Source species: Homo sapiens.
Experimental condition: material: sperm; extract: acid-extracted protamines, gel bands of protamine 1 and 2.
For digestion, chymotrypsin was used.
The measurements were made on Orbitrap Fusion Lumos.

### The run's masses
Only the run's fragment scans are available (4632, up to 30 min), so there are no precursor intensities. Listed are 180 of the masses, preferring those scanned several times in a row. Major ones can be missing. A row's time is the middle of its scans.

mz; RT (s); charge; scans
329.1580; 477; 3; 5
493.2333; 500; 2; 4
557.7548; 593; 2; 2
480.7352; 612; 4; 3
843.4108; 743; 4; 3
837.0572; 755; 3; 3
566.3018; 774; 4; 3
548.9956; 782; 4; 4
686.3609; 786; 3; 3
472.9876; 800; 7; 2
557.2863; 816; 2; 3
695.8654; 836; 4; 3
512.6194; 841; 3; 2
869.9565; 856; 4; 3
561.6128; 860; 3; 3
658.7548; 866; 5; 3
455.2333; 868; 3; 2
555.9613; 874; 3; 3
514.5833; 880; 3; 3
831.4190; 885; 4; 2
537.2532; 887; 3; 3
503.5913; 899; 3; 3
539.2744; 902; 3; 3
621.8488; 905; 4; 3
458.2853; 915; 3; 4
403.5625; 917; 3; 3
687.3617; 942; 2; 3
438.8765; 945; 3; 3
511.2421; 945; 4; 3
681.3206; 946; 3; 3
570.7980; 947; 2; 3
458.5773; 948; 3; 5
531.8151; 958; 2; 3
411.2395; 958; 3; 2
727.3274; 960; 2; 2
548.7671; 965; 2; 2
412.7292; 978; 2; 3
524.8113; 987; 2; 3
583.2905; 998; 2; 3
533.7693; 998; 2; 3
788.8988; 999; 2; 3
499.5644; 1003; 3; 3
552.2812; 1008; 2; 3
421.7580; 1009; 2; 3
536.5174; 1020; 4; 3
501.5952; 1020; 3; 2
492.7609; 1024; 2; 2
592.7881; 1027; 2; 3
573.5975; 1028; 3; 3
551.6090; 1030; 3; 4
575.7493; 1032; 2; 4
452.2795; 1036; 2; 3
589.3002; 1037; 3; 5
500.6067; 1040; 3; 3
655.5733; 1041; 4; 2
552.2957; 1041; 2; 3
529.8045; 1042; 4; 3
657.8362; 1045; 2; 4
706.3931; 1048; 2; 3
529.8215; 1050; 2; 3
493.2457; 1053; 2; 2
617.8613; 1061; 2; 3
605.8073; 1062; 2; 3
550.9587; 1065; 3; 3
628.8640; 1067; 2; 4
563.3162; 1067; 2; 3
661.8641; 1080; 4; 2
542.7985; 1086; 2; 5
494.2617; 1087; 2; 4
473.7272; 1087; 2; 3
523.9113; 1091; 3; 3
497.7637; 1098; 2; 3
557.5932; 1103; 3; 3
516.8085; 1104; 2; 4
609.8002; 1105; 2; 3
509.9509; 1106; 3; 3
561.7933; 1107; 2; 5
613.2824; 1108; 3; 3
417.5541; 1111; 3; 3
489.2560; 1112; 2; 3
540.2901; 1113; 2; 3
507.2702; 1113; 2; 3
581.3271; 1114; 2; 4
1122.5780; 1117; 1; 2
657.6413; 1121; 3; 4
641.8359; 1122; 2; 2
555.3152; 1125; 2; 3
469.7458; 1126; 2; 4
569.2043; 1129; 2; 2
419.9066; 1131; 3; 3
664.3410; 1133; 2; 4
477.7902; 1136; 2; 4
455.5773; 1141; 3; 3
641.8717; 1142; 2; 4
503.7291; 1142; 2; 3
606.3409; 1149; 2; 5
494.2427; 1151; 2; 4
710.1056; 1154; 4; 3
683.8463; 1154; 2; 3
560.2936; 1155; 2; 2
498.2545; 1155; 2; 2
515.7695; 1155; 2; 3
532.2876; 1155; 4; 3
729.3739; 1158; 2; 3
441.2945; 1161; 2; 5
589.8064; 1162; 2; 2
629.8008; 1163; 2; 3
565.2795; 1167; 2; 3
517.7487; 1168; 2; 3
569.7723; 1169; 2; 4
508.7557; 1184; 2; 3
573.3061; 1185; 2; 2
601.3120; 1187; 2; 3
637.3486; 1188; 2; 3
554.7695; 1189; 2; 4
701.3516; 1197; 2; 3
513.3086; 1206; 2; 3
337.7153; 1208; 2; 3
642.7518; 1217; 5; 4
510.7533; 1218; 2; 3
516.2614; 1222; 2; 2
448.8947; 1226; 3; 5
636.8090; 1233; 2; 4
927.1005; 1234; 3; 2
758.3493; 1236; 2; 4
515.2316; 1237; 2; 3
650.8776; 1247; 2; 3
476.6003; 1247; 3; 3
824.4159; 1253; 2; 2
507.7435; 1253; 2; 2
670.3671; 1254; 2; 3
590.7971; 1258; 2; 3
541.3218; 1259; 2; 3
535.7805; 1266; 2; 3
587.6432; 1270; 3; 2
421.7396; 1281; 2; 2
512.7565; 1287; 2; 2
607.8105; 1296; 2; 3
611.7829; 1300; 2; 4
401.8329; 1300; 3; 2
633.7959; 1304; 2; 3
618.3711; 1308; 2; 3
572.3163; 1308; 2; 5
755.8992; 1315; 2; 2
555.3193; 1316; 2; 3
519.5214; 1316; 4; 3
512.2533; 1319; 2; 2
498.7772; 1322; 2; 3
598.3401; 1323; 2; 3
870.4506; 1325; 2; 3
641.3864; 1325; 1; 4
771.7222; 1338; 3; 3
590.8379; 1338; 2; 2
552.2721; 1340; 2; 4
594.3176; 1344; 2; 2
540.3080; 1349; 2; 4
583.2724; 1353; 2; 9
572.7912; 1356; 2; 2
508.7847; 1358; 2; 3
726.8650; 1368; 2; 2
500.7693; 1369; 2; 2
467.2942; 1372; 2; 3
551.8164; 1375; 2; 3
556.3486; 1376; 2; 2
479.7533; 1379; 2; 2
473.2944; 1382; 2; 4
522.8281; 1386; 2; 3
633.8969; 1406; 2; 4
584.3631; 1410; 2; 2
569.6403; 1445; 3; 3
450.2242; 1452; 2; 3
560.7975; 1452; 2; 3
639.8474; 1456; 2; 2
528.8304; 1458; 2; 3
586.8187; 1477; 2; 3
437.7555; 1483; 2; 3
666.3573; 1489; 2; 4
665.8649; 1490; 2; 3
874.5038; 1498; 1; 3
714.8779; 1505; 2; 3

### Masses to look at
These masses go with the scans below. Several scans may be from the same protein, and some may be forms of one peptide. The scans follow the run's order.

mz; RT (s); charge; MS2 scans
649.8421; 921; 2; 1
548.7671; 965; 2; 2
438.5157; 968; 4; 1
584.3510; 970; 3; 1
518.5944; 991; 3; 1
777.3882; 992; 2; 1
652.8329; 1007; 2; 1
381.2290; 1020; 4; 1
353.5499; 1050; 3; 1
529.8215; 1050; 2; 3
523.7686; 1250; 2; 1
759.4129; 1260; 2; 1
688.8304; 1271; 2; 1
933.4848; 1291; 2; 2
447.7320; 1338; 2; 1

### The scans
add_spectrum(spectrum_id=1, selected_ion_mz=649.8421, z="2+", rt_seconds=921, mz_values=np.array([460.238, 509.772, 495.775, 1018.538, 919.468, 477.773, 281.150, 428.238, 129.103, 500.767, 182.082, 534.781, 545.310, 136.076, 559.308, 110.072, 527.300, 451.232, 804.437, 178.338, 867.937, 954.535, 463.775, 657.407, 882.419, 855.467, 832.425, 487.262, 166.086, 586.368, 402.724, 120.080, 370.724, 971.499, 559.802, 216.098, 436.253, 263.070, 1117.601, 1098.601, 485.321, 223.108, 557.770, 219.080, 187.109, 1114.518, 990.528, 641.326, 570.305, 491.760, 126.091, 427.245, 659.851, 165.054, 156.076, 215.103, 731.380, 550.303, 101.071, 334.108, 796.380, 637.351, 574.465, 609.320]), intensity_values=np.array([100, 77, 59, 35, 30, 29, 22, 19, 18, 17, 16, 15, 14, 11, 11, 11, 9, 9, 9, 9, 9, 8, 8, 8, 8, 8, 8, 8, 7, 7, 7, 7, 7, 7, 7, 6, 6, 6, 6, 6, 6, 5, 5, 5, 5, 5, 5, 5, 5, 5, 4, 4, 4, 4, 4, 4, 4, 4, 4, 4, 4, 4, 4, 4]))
Top hit: RKTVTAM[Oxidation]DVVY, 99%
Protein: Histone H4 (H4C1, P62805)
Marked peaks:
136.076 → Imm-Y
182.082 → y_1
187.109 → internal-DV-CO
215.103 → internal-DV
219.080 → internal-AM[Oxidation]
263.070 → internal-M[Oxidation]D
281.150 → y_2
334.108 → internal-AM[Oxidation]D
402.724 → b_7^2
451.232 → b_8-H2O^2
460.238 → b_8^2
485.321 → b_4
500.767 → b_9-H2O^2
509.772 → b_9^2
550.303 → b_10-H2O^2
559.308 → b_10^2
586.368 → b_5
641.326 → p-NH3^2
657.407 → b_6
804.437 → b_7
855.467 → b_8-CH4SO
919.468 → b_8
954.535 → b_9-CH4SO
1018.538 → b_9
1117.601 → b_10

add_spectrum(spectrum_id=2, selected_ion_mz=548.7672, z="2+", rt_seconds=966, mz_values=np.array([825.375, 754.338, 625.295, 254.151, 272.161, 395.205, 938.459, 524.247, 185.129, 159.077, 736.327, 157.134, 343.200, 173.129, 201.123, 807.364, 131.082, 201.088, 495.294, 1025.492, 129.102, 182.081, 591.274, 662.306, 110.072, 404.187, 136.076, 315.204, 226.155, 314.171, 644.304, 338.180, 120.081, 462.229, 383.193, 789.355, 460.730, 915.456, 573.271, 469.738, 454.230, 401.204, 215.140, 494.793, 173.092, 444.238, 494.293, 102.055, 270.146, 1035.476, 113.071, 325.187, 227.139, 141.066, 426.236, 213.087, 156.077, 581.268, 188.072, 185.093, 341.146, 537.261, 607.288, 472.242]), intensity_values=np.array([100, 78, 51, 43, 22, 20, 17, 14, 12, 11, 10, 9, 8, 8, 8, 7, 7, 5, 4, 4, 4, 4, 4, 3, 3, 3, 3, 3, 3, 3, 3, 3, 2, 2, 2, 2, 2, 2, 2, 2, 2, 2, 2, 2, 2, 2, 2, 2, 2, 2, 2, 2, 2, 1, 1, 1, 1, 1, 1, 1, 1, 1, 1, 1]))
Top hit: ASLAETEGRY, 99%
Protein: Keratin, type I cytoskeletal 10 (KRT10, P13645) (or a close relative), a common contaminant
Marked peaks:
102.055 → Imm-E
131.082 → a_2
136.076 → Imm-Y
141.066 → b_2-H2O
157.134 → internal-LA-CO
159.077 → b_2
173.092 → internal-AE-CO
173.129 → internal-SL-CO
182.081 → y_1
185.129 → internal-LA
201.088 → internal-AE
201.123 → internal-SL
254.151 → b_3-H2O
272.161 → b_3
314.171 → internal-LAE
315.204 → a_4
325.187 → b_4-H2O
338.180 → y_2
343.200 → b_4
395.205 → y_3
401.204 → internal-SLAE
404.187 → y_7-H2O^2
454.230 → b_5-H2O
460.730 → y_8-H2O^2
469.738 → y_8^2
472.242 → b_5
524.247 → y_4
607.288 → y_5-H2O
625.295 → y_5
736.327 → y_6-H2O
754.338 → y_6
807.364 → y_7-H2O
825.375 → y_7
915.456 → b_9
938.459 → y_8
1025.492 → y_9

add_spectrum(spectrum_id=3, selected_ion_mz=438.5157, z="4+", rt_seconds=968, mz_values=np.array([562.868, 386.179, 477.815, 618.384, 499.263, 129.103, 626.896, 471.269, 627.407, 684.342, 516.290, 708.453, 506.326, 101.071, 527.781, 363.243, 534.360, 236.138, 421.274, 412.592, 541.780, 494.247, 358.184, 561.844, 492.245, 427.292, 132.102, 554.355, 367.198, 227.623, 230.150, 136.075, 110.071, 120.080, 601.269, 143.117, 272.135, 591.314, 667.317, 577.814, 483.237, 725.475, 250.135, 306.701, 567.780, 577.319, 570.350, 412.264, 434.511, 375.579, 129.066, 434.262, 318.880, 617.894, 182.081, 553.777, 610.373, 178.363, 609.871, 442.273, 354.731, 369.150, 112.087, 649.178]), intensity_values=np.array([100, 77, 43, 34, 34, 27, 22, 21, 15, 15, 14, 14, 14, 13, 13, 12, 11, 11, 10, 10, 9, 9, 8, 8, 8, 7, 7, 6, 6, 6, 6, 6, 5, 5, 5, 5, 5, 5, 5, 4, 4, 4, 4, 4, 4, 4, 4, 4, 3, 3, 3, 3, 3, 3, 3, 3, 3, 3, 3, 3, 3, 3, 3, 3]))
Top hit: RDNIQGITKPAIRRL, 99%
Protein: Histone H4 (H4C1, P62805)
Marked peaks:
101.071 → Imm-Q
112.087 → Imm-R-NH3
132.102 → y_1
230.150 → internal-TK
250.135 → b_4^2
272.135 → b_2
318.880 → y_8^3
354.731 → y_6-NH3^2
358.184 → a_3
363.243 → y_6^2
369.150 → b_3-NH3
375.579 → y_10^3
386.179 → b_3
427.292 → y_7^2
434.262 → p-NH3^4
434.511 → p-NH3^4 isotope
471.269 → a_4
477.815 → y_8^2
499.263 → b_4
534.360 → y_9^2
554.355 → y_10-NH3^2
562.868 → y_10^2
617.894 → y_11-H2O^2
618.384 → y_11-NH3^2
626.896 → y_11^2
667.317 → b_6-NH3
684.342 → b_6
708.453 → y_6-NH3
725.475 → y_6

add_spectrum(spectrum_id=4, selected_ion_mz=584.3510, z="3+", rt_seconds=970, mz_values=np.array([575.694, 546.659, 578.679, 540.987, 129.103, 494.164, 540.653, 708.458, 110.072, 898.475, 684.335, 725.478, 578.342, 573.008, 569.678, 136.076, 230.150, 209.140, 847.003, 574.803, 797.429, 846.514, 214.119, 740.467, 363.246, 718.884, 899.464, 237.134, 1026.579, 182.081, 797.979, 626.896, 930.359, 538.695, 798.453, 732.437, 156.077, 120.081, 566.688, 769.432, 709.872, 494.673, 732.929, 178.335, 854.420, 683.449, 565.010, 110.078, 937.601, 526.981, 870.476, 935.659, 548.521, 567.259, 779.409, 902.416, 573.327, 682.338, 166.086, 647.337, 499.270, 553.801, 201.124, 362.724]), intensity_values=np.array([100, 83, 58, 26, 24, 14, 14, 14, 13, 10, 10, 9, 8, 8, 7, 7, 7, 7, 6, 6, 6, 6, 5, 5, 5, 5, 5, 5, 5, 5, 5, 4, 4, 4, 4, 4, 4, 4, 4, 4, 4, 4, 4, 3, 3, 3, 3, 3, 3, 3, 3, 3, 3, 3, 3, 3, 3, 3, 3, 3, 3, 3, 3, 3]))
The same neutral mass as scan 3, at another charge and at about the same time. Recurring here: scan 3's b_4, b_6, y_6, y_6^2 and y_11^2.
Top hit: RDNIQGITKPAIRRL, 99%
Protein: Histone H4 (H4C1, P62805)
Marked peaks:
363.246 → y_6^2
499.270 → b_4
553.801 → b_10-NH3^2
578.342 → p-H2O^3
578.679 → p-NH3^3
626.896 → y_11^2
683.449 → y_12^2
684.335 → b_6
708.458 → y_6-NH3
725.478 → y_6
732.437 → b_13^2
740.467 → y_13^2
769.432 → a_7
779.409 → b_7-H2O
797.429 → b_7
797.979 → y_14^2
898.475 → b_8
937.601 → y_8-NH3
1026.579 → b_9

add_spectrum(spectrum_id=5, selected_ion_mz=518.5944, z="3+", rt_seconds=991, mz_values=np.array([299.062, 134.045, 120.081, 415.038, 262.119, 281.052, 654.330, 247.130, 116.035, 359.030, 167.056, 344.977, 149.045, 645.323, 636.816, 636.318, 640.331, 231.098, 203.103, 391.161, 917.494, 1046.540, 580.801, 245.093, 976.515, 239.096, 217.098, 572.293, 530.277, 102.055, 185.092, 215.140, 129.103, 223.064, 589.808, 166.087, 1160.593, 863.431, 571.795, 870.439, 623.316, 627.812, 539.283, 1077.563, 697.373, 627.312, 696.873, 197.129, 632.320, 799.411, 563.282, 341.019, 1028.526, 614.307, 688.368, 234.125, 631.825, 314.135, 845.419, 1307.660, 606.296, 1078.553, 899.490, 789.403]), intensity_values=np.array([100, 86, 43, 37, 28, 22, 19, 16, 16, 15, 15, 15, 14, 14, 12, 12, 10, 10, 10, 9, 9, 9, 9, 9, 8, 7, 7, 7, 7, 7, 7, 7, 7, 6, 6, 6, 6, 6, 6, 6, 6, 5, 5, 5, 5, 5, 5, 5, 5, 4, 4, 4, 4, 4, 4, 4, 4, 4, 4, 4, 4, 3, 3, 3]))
Top hit: FNEKSKELTTEID, 99%
Protein: Keratin, type I cytoskeletal 10 (KRT10, P13645) (or a close relative), a common contaminant
Marked peaks:
102.055 → Imm-E
116.035 → y_1-H2O
120.081 → Imm-F
134.045 → y_1
185.092 → internal-TT-H2O
197.129 → internal-LT-H2O
203.103 → internal-TT
215.140 → internal-LT
231.098 → internal-TE
234.125 → a_2
245.093 → b_2-NH3
247.130 → y_2
262.119 → b_2
391.161 → b_3
530.277 → b_9-H2O^2
539.283 → b_9^2
580.801 → b_10-H2O^2
589.808 → b_10^2
606.296 → b_5
645.323 → b_11-H2O^2
654.330 → b_11^2
845.419 → b_7-H2O
863.431 → b_7
976.515 → b_8
1077.563 → b_9
1160.593 → b_10-H2O
1307.660 → b_11

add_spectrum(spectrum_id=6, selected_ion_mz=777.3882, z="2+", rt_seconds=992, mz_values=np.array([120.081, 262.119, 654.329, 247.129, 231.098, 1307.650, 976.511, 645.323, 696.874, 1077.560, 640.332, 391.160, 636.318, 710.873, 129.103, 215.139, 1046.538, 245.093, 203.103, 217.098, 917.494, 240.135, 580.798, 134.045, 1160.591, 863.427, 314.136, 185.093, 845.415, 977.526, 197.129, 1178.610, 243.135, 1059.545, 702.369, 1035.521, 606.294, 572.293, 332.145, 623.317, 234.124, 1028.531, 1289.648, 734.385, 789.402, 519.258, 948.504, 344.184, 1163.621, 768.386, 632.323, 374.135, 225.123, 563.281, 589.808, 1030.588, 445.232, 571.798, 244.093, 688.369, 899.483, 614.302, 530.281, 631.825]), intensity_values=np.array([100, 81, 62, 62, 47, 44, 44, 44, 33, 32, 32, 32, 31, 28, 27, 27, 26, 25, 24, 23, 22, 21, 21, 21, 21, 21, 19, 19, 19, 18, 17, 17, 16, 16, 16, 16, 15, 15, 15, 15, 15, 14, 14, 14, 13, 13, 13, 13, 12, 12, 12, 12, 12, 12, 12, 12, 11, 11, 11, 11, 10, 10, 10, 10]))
Same neutral mass as scan 5, at another charge and at about the same time. Shared peaks include scan 5's b_7, b_8, b_9, b_10^2, b_11, b_11^2, y_1 and y_2.
Top hit: FNEKSKELTTEID, 99%
Protein: Keratin, type I cytoskeletal 10 (KRT10, P13645) (or a close relative), a common contaminant
Marked peaks:
120.081 → Imm-F
134.045 → y_1
185.093 → internal-TT-H2O
197.129 → internal-LT-H2O
203.103 → internal-TT
215.139 → internal-LT
225.123 → internal-EL-H2O
231.098 → internal-TE
234.124 → a_2
243.135 → internal-EL
244.093 → internal-NE
245.093 → b_2-NH3
247.129 → y_2
262.119 → b_2
314.136 → internal-TTE-H2O
332.145 → internal-TTE
344.184 → internal-ELT
374.135 → b_3-NH3
391.160 → b_3
445.232 → internal-ELTT
519.258 → b_4
530.281 → b_9-H2O^2
580.798 → b_10-H2O^2
589.808 → b_10^2
606.294 → b_5
645.323 → b_11-H2O^2
654.329 → b_11^2
710.873 → b_12^2
734.385 → b_6
768.386 → p-H2O^2
845.415 → b_7-H2O
863.427 → b_7
976.511 → b_8
1035.521 → y_9
1059.545 → b_9-H2O
1077.560 → b_9
1160.591 → b_10-H2O
1163.621 → y_10
1178.610 → b_10
1289.648 → b_11-H2O
1307.650 → b_11

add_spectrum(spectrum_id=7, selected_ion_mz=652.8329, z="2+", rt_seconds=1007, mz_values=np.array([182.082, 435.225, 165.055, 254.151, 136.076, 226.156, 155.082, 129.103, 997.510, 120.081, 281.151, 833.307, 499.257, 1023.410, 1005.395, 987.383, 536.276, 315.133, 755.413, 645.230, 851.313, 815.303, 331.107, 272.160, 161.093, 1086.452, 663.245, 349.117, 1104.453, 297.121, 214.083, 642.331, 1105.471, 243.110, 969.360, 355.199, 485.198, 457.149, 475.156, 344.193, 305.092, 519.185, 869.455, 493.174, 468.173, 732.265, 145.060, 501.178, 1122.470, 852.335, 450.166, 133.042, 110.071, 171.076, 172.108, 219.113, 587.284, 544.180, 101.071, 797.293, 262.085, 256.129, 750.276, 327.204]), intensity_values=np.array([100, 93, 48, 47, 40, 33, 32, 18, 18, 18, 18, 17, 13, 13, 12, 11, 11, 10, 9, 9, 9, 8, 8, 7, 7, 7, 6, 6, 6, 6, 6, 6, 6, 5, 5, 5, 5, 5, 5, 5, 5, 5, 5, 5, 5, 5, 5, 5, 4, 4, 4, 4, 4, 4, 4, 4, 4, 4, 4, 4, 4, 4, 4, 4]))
Top hit: KTNPSNINQFAA, 99%
Protein: Calcium-binding tyrosine phosphorylation-regulated protein (CABYR, O75952)
Marked peaks:
101.071 → Imm-Q
120.081 → Imm-F
161.093 → y_2
344.193 → b_3
435.225 → b_8^2
499.257 → b_9^2
642.331 → b_6
755.413 → b_7
869.455 → b_8
997.510 → b_9

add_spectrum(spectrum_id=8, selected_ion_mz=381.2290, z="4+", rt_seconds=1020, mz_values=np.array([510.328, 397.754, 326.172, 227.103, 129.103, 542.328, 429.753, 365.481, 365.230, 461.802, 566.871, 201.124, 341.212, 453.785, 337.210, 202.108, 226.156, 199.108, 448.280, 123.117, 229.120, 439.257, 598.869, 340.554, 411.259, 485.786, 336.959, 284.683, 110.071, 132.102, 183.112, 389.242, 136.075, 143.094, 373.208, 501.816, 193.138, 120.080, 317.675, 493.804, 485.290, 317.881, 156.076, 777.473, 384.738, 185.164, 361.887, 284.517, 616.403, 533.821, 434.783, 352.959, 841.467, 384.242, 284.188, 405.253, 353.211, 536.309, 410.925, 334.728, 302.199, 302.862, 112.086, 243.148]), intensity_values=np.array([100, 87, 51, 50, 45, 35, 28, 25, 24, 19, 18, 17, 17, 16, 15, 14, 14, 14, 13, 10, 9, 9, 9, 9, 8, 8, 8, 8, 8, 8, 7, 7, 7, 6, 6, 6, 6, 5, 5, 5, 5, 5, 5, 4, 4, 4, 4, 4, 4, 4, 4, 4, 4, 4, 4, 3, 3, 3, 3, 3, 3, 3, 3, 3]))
Top hit: PEVLPKPRM[Oxidation]RGLL, 99%
Protein: Cytochrome c oxidase subunit 6C (COX6C, P09669)
Marked peaks:
112.086 → Imm-R-NH3
132.102 → y_1
199.108 → a_2
227.103 → b_2
326.172 → b_3
361.887 → y_9^3
365.230 → p-CH4SO^4
365.481 → p-CH4SO^4 isotope
397.754 → y_7-CH4SO^2
411.259 → a_4
429.753 → y_7^2
439.257 → b_4
461.802 → y_8-CH4SO^2
485.290 → y_8-NH3^2
493.804 → y_8^2
510.328 → y_9-CH4SO^2
536.309 → b_5
542.328 → y_9^2
566.871 → y_10-CH4SO^2
598.869 → y_10^2
841.467 → y_7-NH3

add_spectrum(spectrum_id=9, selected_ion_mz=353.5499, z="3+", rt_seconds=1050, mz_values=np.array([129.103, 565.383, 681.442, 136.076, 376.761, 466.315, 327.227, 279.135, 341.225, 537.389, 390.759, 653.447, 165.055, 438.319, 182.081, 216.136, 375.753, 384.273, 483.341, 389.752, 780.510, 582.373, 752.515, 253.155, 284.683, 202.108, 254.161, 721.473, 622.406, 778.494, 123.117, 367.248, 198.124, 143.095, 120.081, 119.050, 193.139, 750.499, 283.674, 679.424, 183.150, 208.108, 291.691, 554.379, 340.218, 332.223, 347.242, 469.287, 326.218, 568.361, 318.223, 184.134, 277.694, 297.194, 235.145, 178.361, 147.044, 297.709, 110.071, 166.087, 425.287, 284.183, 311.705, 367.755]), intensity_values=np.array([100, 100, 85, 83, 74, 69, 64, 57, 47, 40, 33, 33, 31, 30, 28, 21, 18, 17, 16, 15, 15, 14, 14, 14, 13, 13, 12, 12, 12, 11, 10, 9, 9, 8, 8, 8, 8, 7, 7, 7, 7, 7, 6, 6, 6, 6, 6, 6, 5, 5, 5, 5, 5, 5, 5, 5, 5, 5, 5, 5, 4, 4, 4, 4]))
Top hit: SKPRLVVPY, 99%
Protein: Calcium-binding tyrosine phosphorylation-regulated protein (CABYR, O75952)
Marked peaks:
136.076 → Imm-Y
182.081 → y_1
198.124 → b_2-H2O
216.136 → b_2
235.145 → b_4^2
279.135 → y_2
291.691 → b_5^2
332.223 → b_6-H2O^2
341.225 → b_6^2
367.248 → internal-PRL
390.759 → b_7^2
466.315 → internal-PRLV
469.287 → b_4
554.379 → a_5
565.383 → internal-PRLVV
582.373 → b_5
653.447 → a_6
681.442 → b_6
752.515 → a_7
780.510 → b_7

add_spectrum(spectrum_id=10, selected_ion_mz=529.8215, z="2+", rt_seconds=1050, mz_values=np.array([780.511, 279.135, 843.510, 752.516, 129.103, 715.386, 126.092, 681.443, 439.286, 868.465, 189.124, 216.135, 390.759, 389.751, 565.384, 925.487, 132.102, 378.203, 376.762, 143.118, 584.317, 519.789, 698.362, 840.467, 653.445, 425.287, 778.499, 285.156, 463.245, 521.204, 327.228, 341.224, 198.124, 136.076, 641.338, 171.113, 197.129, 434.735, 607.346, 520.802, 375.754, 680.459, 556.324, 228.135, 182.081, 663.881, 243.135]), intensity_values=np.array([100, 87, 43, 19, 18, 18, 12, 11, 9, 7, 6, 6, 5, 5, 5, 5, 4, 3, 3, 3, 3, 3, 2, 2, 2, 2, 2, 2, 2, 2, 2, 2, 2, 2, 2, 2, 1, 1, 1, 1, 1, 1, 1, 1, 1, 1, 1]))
The same neutral mass as scan 9, in a different charge state and at about the same time. The peaks in common include that scan's b_2, b_6, b_6^2, b_7, b_7^2, y_1 and y_2.
Top hit: SKPRLVVPY, 98%
Protein: Calcium-binding tyrosine phosphorylation-regulated protein (CABYR, O75952)
Marked peaks:
136.076 → Imm-Y
182.081 → y_1
197.129 → internal-VP
198.124 → b_2-H2O
216.135 → b_2
279.135 → y_2
341.224 → b_6^2
378.203 → y_3
390.759 → b_7^2
439.286 → b_8^2
565.384 → internal-PRLVV
653.445 → a_6
681.443 → b_6
752.516 → a_7
780.511 → b_7
843.510 → y_7

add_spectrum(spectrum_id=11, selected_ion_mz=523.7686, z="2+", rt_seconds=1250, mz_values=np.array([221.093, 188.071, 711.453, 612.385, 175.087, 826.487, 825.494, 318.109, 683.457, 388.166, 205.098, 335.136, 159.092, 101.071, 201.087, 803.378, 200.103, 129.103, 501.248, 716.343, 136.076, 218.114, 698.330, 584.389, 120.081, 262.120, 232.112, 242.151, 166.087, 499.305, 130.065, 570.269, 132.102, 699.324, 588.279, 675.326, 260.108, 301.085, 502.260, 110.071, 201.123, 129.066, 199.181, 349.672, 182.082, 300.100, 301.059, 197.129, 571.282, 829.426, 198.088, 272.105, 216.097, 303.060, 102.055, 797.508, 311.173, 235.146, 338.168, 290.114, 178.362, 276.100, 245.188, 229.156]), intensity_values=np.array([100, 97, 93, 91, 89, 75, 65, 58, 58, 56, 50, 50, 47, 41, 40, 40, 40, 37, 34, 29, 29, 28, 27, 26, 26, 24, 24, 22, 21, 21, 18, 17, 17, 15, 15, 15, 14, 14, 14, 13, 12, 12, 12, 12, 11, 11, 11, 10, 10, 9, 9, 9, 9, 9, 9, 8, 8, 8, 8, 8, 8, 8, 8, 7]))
Top hit: C[Carbamidomethyl]VQLSQIQA, 99%
Protein: Keratin, type I cytoskeletal 10 (KRT10, P13645) (or a close relative), a common contaminant
Marked peaks:
101.071 → Imm-Q
200.103 → y_2-H2O
201.087 → y_2-NH3
218.114 → y_2
232.112 → a_2
260.108 → b_2
388.166 → b_3
501.248 → b_4
570.269 → b_5-H2O
588.279 → b_5
698.330 → b_6-H2O
716.343 → b_6
829.426 → b_7

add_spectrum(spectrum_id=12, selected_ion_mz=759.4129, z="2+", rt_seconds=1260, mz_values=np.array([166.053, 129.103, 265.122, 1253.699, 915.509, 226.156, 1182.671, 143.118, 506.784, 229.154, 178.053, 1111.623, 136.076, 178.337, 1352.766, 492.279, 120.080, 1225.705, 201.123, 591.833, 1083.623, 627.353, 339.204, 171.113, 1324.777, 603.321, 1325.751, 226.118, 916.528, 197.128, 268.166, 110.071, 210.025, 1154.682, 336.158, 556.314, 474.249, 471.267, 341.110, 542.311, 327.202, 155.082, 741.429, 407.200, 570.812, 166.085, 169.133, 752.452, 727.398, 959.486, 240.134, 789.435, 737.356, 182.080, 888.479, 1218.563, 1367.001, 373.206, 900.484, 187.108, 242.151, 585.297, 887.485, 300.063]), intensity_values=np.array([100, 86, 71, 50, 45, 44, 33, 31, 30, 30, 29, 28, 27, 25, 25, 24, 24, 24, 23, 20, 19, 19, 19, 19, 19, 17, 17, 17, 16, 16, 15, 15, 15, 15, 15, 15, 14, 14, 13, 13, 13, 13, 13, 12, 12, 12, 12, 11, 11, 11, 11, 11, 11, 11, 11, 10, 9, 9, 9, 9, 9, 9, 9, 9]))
Top hit: LGPGASRIYPVAAVM[Oxidation], 99%
Protein: Transmembrane protein 89 (TMEM89, A2RUT3)
Marked peaks:
136.076 → Imm-Y
143.118 → a_2
155.082 → internal-GP
166.053 → y_1
169.133 → internal-PV-CO
171.113 → b_2
197.128 → internal-PV
201.123 → y_2-CH4SO
226.118 → internal-PGA
242.151 → internal-VAA
265.122 → y_2
268.166 → b_3
336.158 → y_3
339.204 → internal-PVAA
407.200 → y_4
506.784 → b_10^2
556.314 → b_11^2
591.833 → b_12^2
603.321 → y_6
627.353 → b_13^2
752.452 → b_8
915.509 → b_9
1111.623 → b_11
1182.671 → b_12
1225.705 → a_13
1253.699 → b_13
1324.777 → a_14
1352.766 → b_14

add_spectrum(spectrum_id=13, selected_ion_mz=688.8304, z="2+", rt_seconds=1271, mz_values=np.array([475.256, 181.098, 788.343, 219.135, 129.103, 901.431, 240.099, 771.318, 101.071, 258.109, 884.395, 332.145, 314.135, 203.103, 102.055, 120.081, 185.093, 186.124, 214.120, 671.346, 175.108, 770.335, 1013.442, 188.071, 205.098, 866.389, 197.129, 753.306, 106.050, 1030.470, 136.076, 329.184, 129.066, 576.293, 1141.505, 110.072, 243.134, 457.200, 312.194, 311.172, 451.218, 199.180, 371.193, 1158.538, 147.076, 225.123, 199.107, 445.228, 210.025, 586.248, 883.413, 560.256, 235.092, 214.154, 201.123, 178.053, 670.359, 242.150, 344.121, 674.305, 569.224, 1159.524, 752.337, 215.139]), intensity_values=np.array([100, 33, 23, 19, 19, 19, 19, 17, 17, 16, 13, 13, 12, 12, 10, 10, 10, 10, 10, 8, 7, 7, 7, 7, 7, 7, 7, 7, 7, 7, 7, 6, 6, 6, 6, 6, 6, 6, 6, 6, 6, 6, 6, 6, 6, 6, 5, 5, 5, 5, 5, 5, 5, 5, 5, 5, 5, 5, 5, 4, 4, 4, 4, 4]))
Top hit: TTEIDNNIEQIS, 99%
Protein: Keratin, type I cytoskeletal 10 (KRT10, P13645) (or a close relative), a common contaminant
Marked peaks:
101.071 → Imm-Q
102.055 → Imm-E
106.050 → y_1
175.108 → a_2
185.093 → b_2-H2O
201.123 → y_2-H2O
203.103 → b_2
219.135 → y_2
314.135 → b_3-H2O
329.184 → y_3-H2O
332.145 → b_3
344.121 → internal-DNN
371.193 → internal-IEQ
445.228 → b_4
560.256 → b_5
674.305 → b_6
770.335 → b_7-H2O
771.318 → b_7-NH3
788.343 → b_7
883.413 → b_8-H2O
884.395 → b_8-NH3
901.431 → b_8
1013.442 → b_9-NH3
1030.470 → b_9
1141.505 → b_10-NH3
1158.538 → b_10

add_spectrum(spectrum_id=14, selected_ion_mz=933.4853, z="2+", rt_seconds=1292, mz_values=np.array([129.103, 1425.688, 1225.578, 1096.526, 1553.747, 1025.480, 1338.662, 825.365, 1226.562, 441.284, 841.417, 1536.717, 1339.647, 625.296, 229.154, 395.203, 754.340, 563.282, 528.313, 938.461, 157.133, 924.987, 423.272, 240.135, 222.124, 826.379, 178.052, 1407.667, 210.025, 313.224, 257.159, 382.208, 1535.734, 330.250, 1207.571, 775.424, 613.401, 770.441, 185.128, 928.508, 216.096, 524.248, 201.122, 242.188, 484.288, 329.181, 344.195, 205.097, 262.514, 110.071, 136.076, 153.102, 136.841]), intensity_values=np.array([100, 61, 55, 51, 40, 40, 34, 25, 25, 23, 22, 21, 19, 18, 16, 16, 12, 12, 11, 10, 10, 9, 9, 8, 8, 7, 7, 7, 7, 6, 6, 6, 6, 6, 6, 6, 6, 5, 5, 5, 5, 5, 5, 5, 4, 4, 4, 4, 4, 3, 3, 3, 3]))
Compared with scan 2, the neutral mass is about 769.44 Da heavier. The peaks in common include that scan's y_3, y_4, y_5, y_6, y_7, y_8 and y_9. Moved by the same mass: that scan's b_2 to 928.508 (b_9 here).
Top hit: ALKQSLEASLAETEGRY, 99%
Protein: Keratin, type I cytoskeletal 10 (KRT10, P13645) (or a close relative), a common contaminant
Marked peaks:
136.076 → Imm-Y
157.133 → a_2
185.128 → b_2
201.122 → internal-SL
216.096 → internal-QS
242.188 → internal-LK
257.159 → internal-KQ
313.224 → b_3
329.181 → internal-QSL
344.195 → internal-KQS
395.203 → y_3
423.272 → b_4-H2O
441.284 → b_4
524.248 → y_4
528.313 → b_5
625.296 → y_5
754.340 → y_6
770.441 → b_7
825.365 → y_7
841.417 → y_15^2
924.987 → p-NH3^2
928.508 → b_9
938.461 → y_8
1025.480 → y_9
1096.526 → y_10
1207.571 → y_11-H2O
1225.578 → y_11
1338.662 → y_12
1407.667 → y_13-H2O
1425.688 → y_13
1535.734 → y_14-H2O
1536.717 → y_14-NH3
1553.747 → y_14

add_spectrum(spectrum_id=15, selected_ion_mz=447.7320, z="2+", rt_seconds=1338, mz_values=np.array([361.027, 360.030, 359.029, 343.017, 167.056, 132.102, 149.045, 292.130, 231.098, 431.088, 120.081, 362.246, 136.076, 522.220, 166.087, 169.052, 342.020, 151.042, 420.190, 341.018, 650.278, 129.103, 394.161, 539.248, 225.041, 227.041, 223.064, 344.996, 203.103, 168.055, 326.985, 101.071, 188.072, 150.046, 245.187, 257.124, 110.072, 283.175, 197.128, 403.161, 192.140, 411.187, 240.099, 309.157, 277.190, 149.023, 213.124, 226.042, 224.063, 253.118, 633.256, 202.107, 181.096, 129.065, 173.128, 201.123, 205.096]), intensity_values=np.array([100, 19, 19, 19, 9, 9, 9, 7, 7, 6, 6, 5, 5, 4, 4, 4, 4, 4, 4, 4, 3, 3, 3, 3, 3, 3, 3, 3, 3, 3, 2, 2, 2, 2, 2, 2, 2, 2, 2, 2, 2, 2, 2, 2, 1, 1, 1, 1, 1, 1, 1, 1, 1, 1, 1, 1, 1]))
Top hit: TEYQQLL, 75%
Protein: Keratin, type I cytoskeletal 10 (KRT10, P13645) (or a close relative), a common contaminant, if the peptide is right
Marked peaks:
101.071 → Imm-Q
132.102 → y_1
136.076 → Imm-Y
203.103 → a_2
231.098 → b_2
245.187 → y_2
394.161 → b_3
522.220 → b_4
633.256 → b_5-NH3
650.278 → b_5

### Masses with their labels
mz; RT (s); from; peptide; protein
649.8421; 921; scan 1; RKTVTAM[Oxidation]DVVY; H4C1
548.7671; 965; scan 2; ASLAETEGRY; KRT10 (or a close relative), a contaminant
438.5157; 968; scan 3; RDNIQGITKPAIRRL; H4C1
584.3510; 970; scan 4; RDNIQGITKPAIRRL; H4C1
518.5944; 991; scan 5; FNEKSKELTTEID; KRT10 (or a close relative), a contaminant
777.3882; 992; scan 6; FNEKSKELTTEID; KRT10 (or a close relative), a contaminant
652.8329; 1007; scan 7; KTNPSNINQFAA; CABYR
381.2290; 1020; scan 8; PEVLPKPRM[Oxidation]RGLL; COX6C
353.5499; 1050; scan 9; SKPRLVVPY; CABYR
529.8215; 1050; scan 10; SKPRLVVPY; CABYR
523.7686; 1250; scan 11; C[Carbamidomethyl]VQLSQIQA; KRT10 (or a close relative), a contaminant
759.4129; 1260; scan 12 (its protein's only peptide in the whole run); LGPGASRIYPVAAVM[Oxidation]; TMEM89 (rests on one peptide)
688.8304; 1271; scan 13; TTEIDNNIEQIS; KRT10 (or a close relative), a contaminant
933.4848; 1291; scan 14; ALKQSLEASLAETEGRY; KRT10 (or a close relative), a contaminant
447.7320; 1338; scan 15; TEYQQLL (uncertain); KRT10 (or a close relative), a contaminant, if the peptide is right

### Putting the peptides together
- Scans 1, 3 and 4: 2 peptides of Histone H4 (H4C1, P62805). These scans cover residues 24-38 and 79-89 of its 103 residues.
- Scans 2, 5, 6, 11, 13 and 14: 5 peptides of Keratin, type I cytoskeletal 10 (KRT10, P13645), a common contaminant. These scans cover residues 340-359 and 384-409 of its 584 residues. Scan 15 may belong here too.
- Scans 7, 9 and 10: 2 peptides of Calcium-binding tyrosine phosphorylation-regulated protein (CABYR, O75952). These scans cover residues 4-12 and 27-38 of its 493 residues.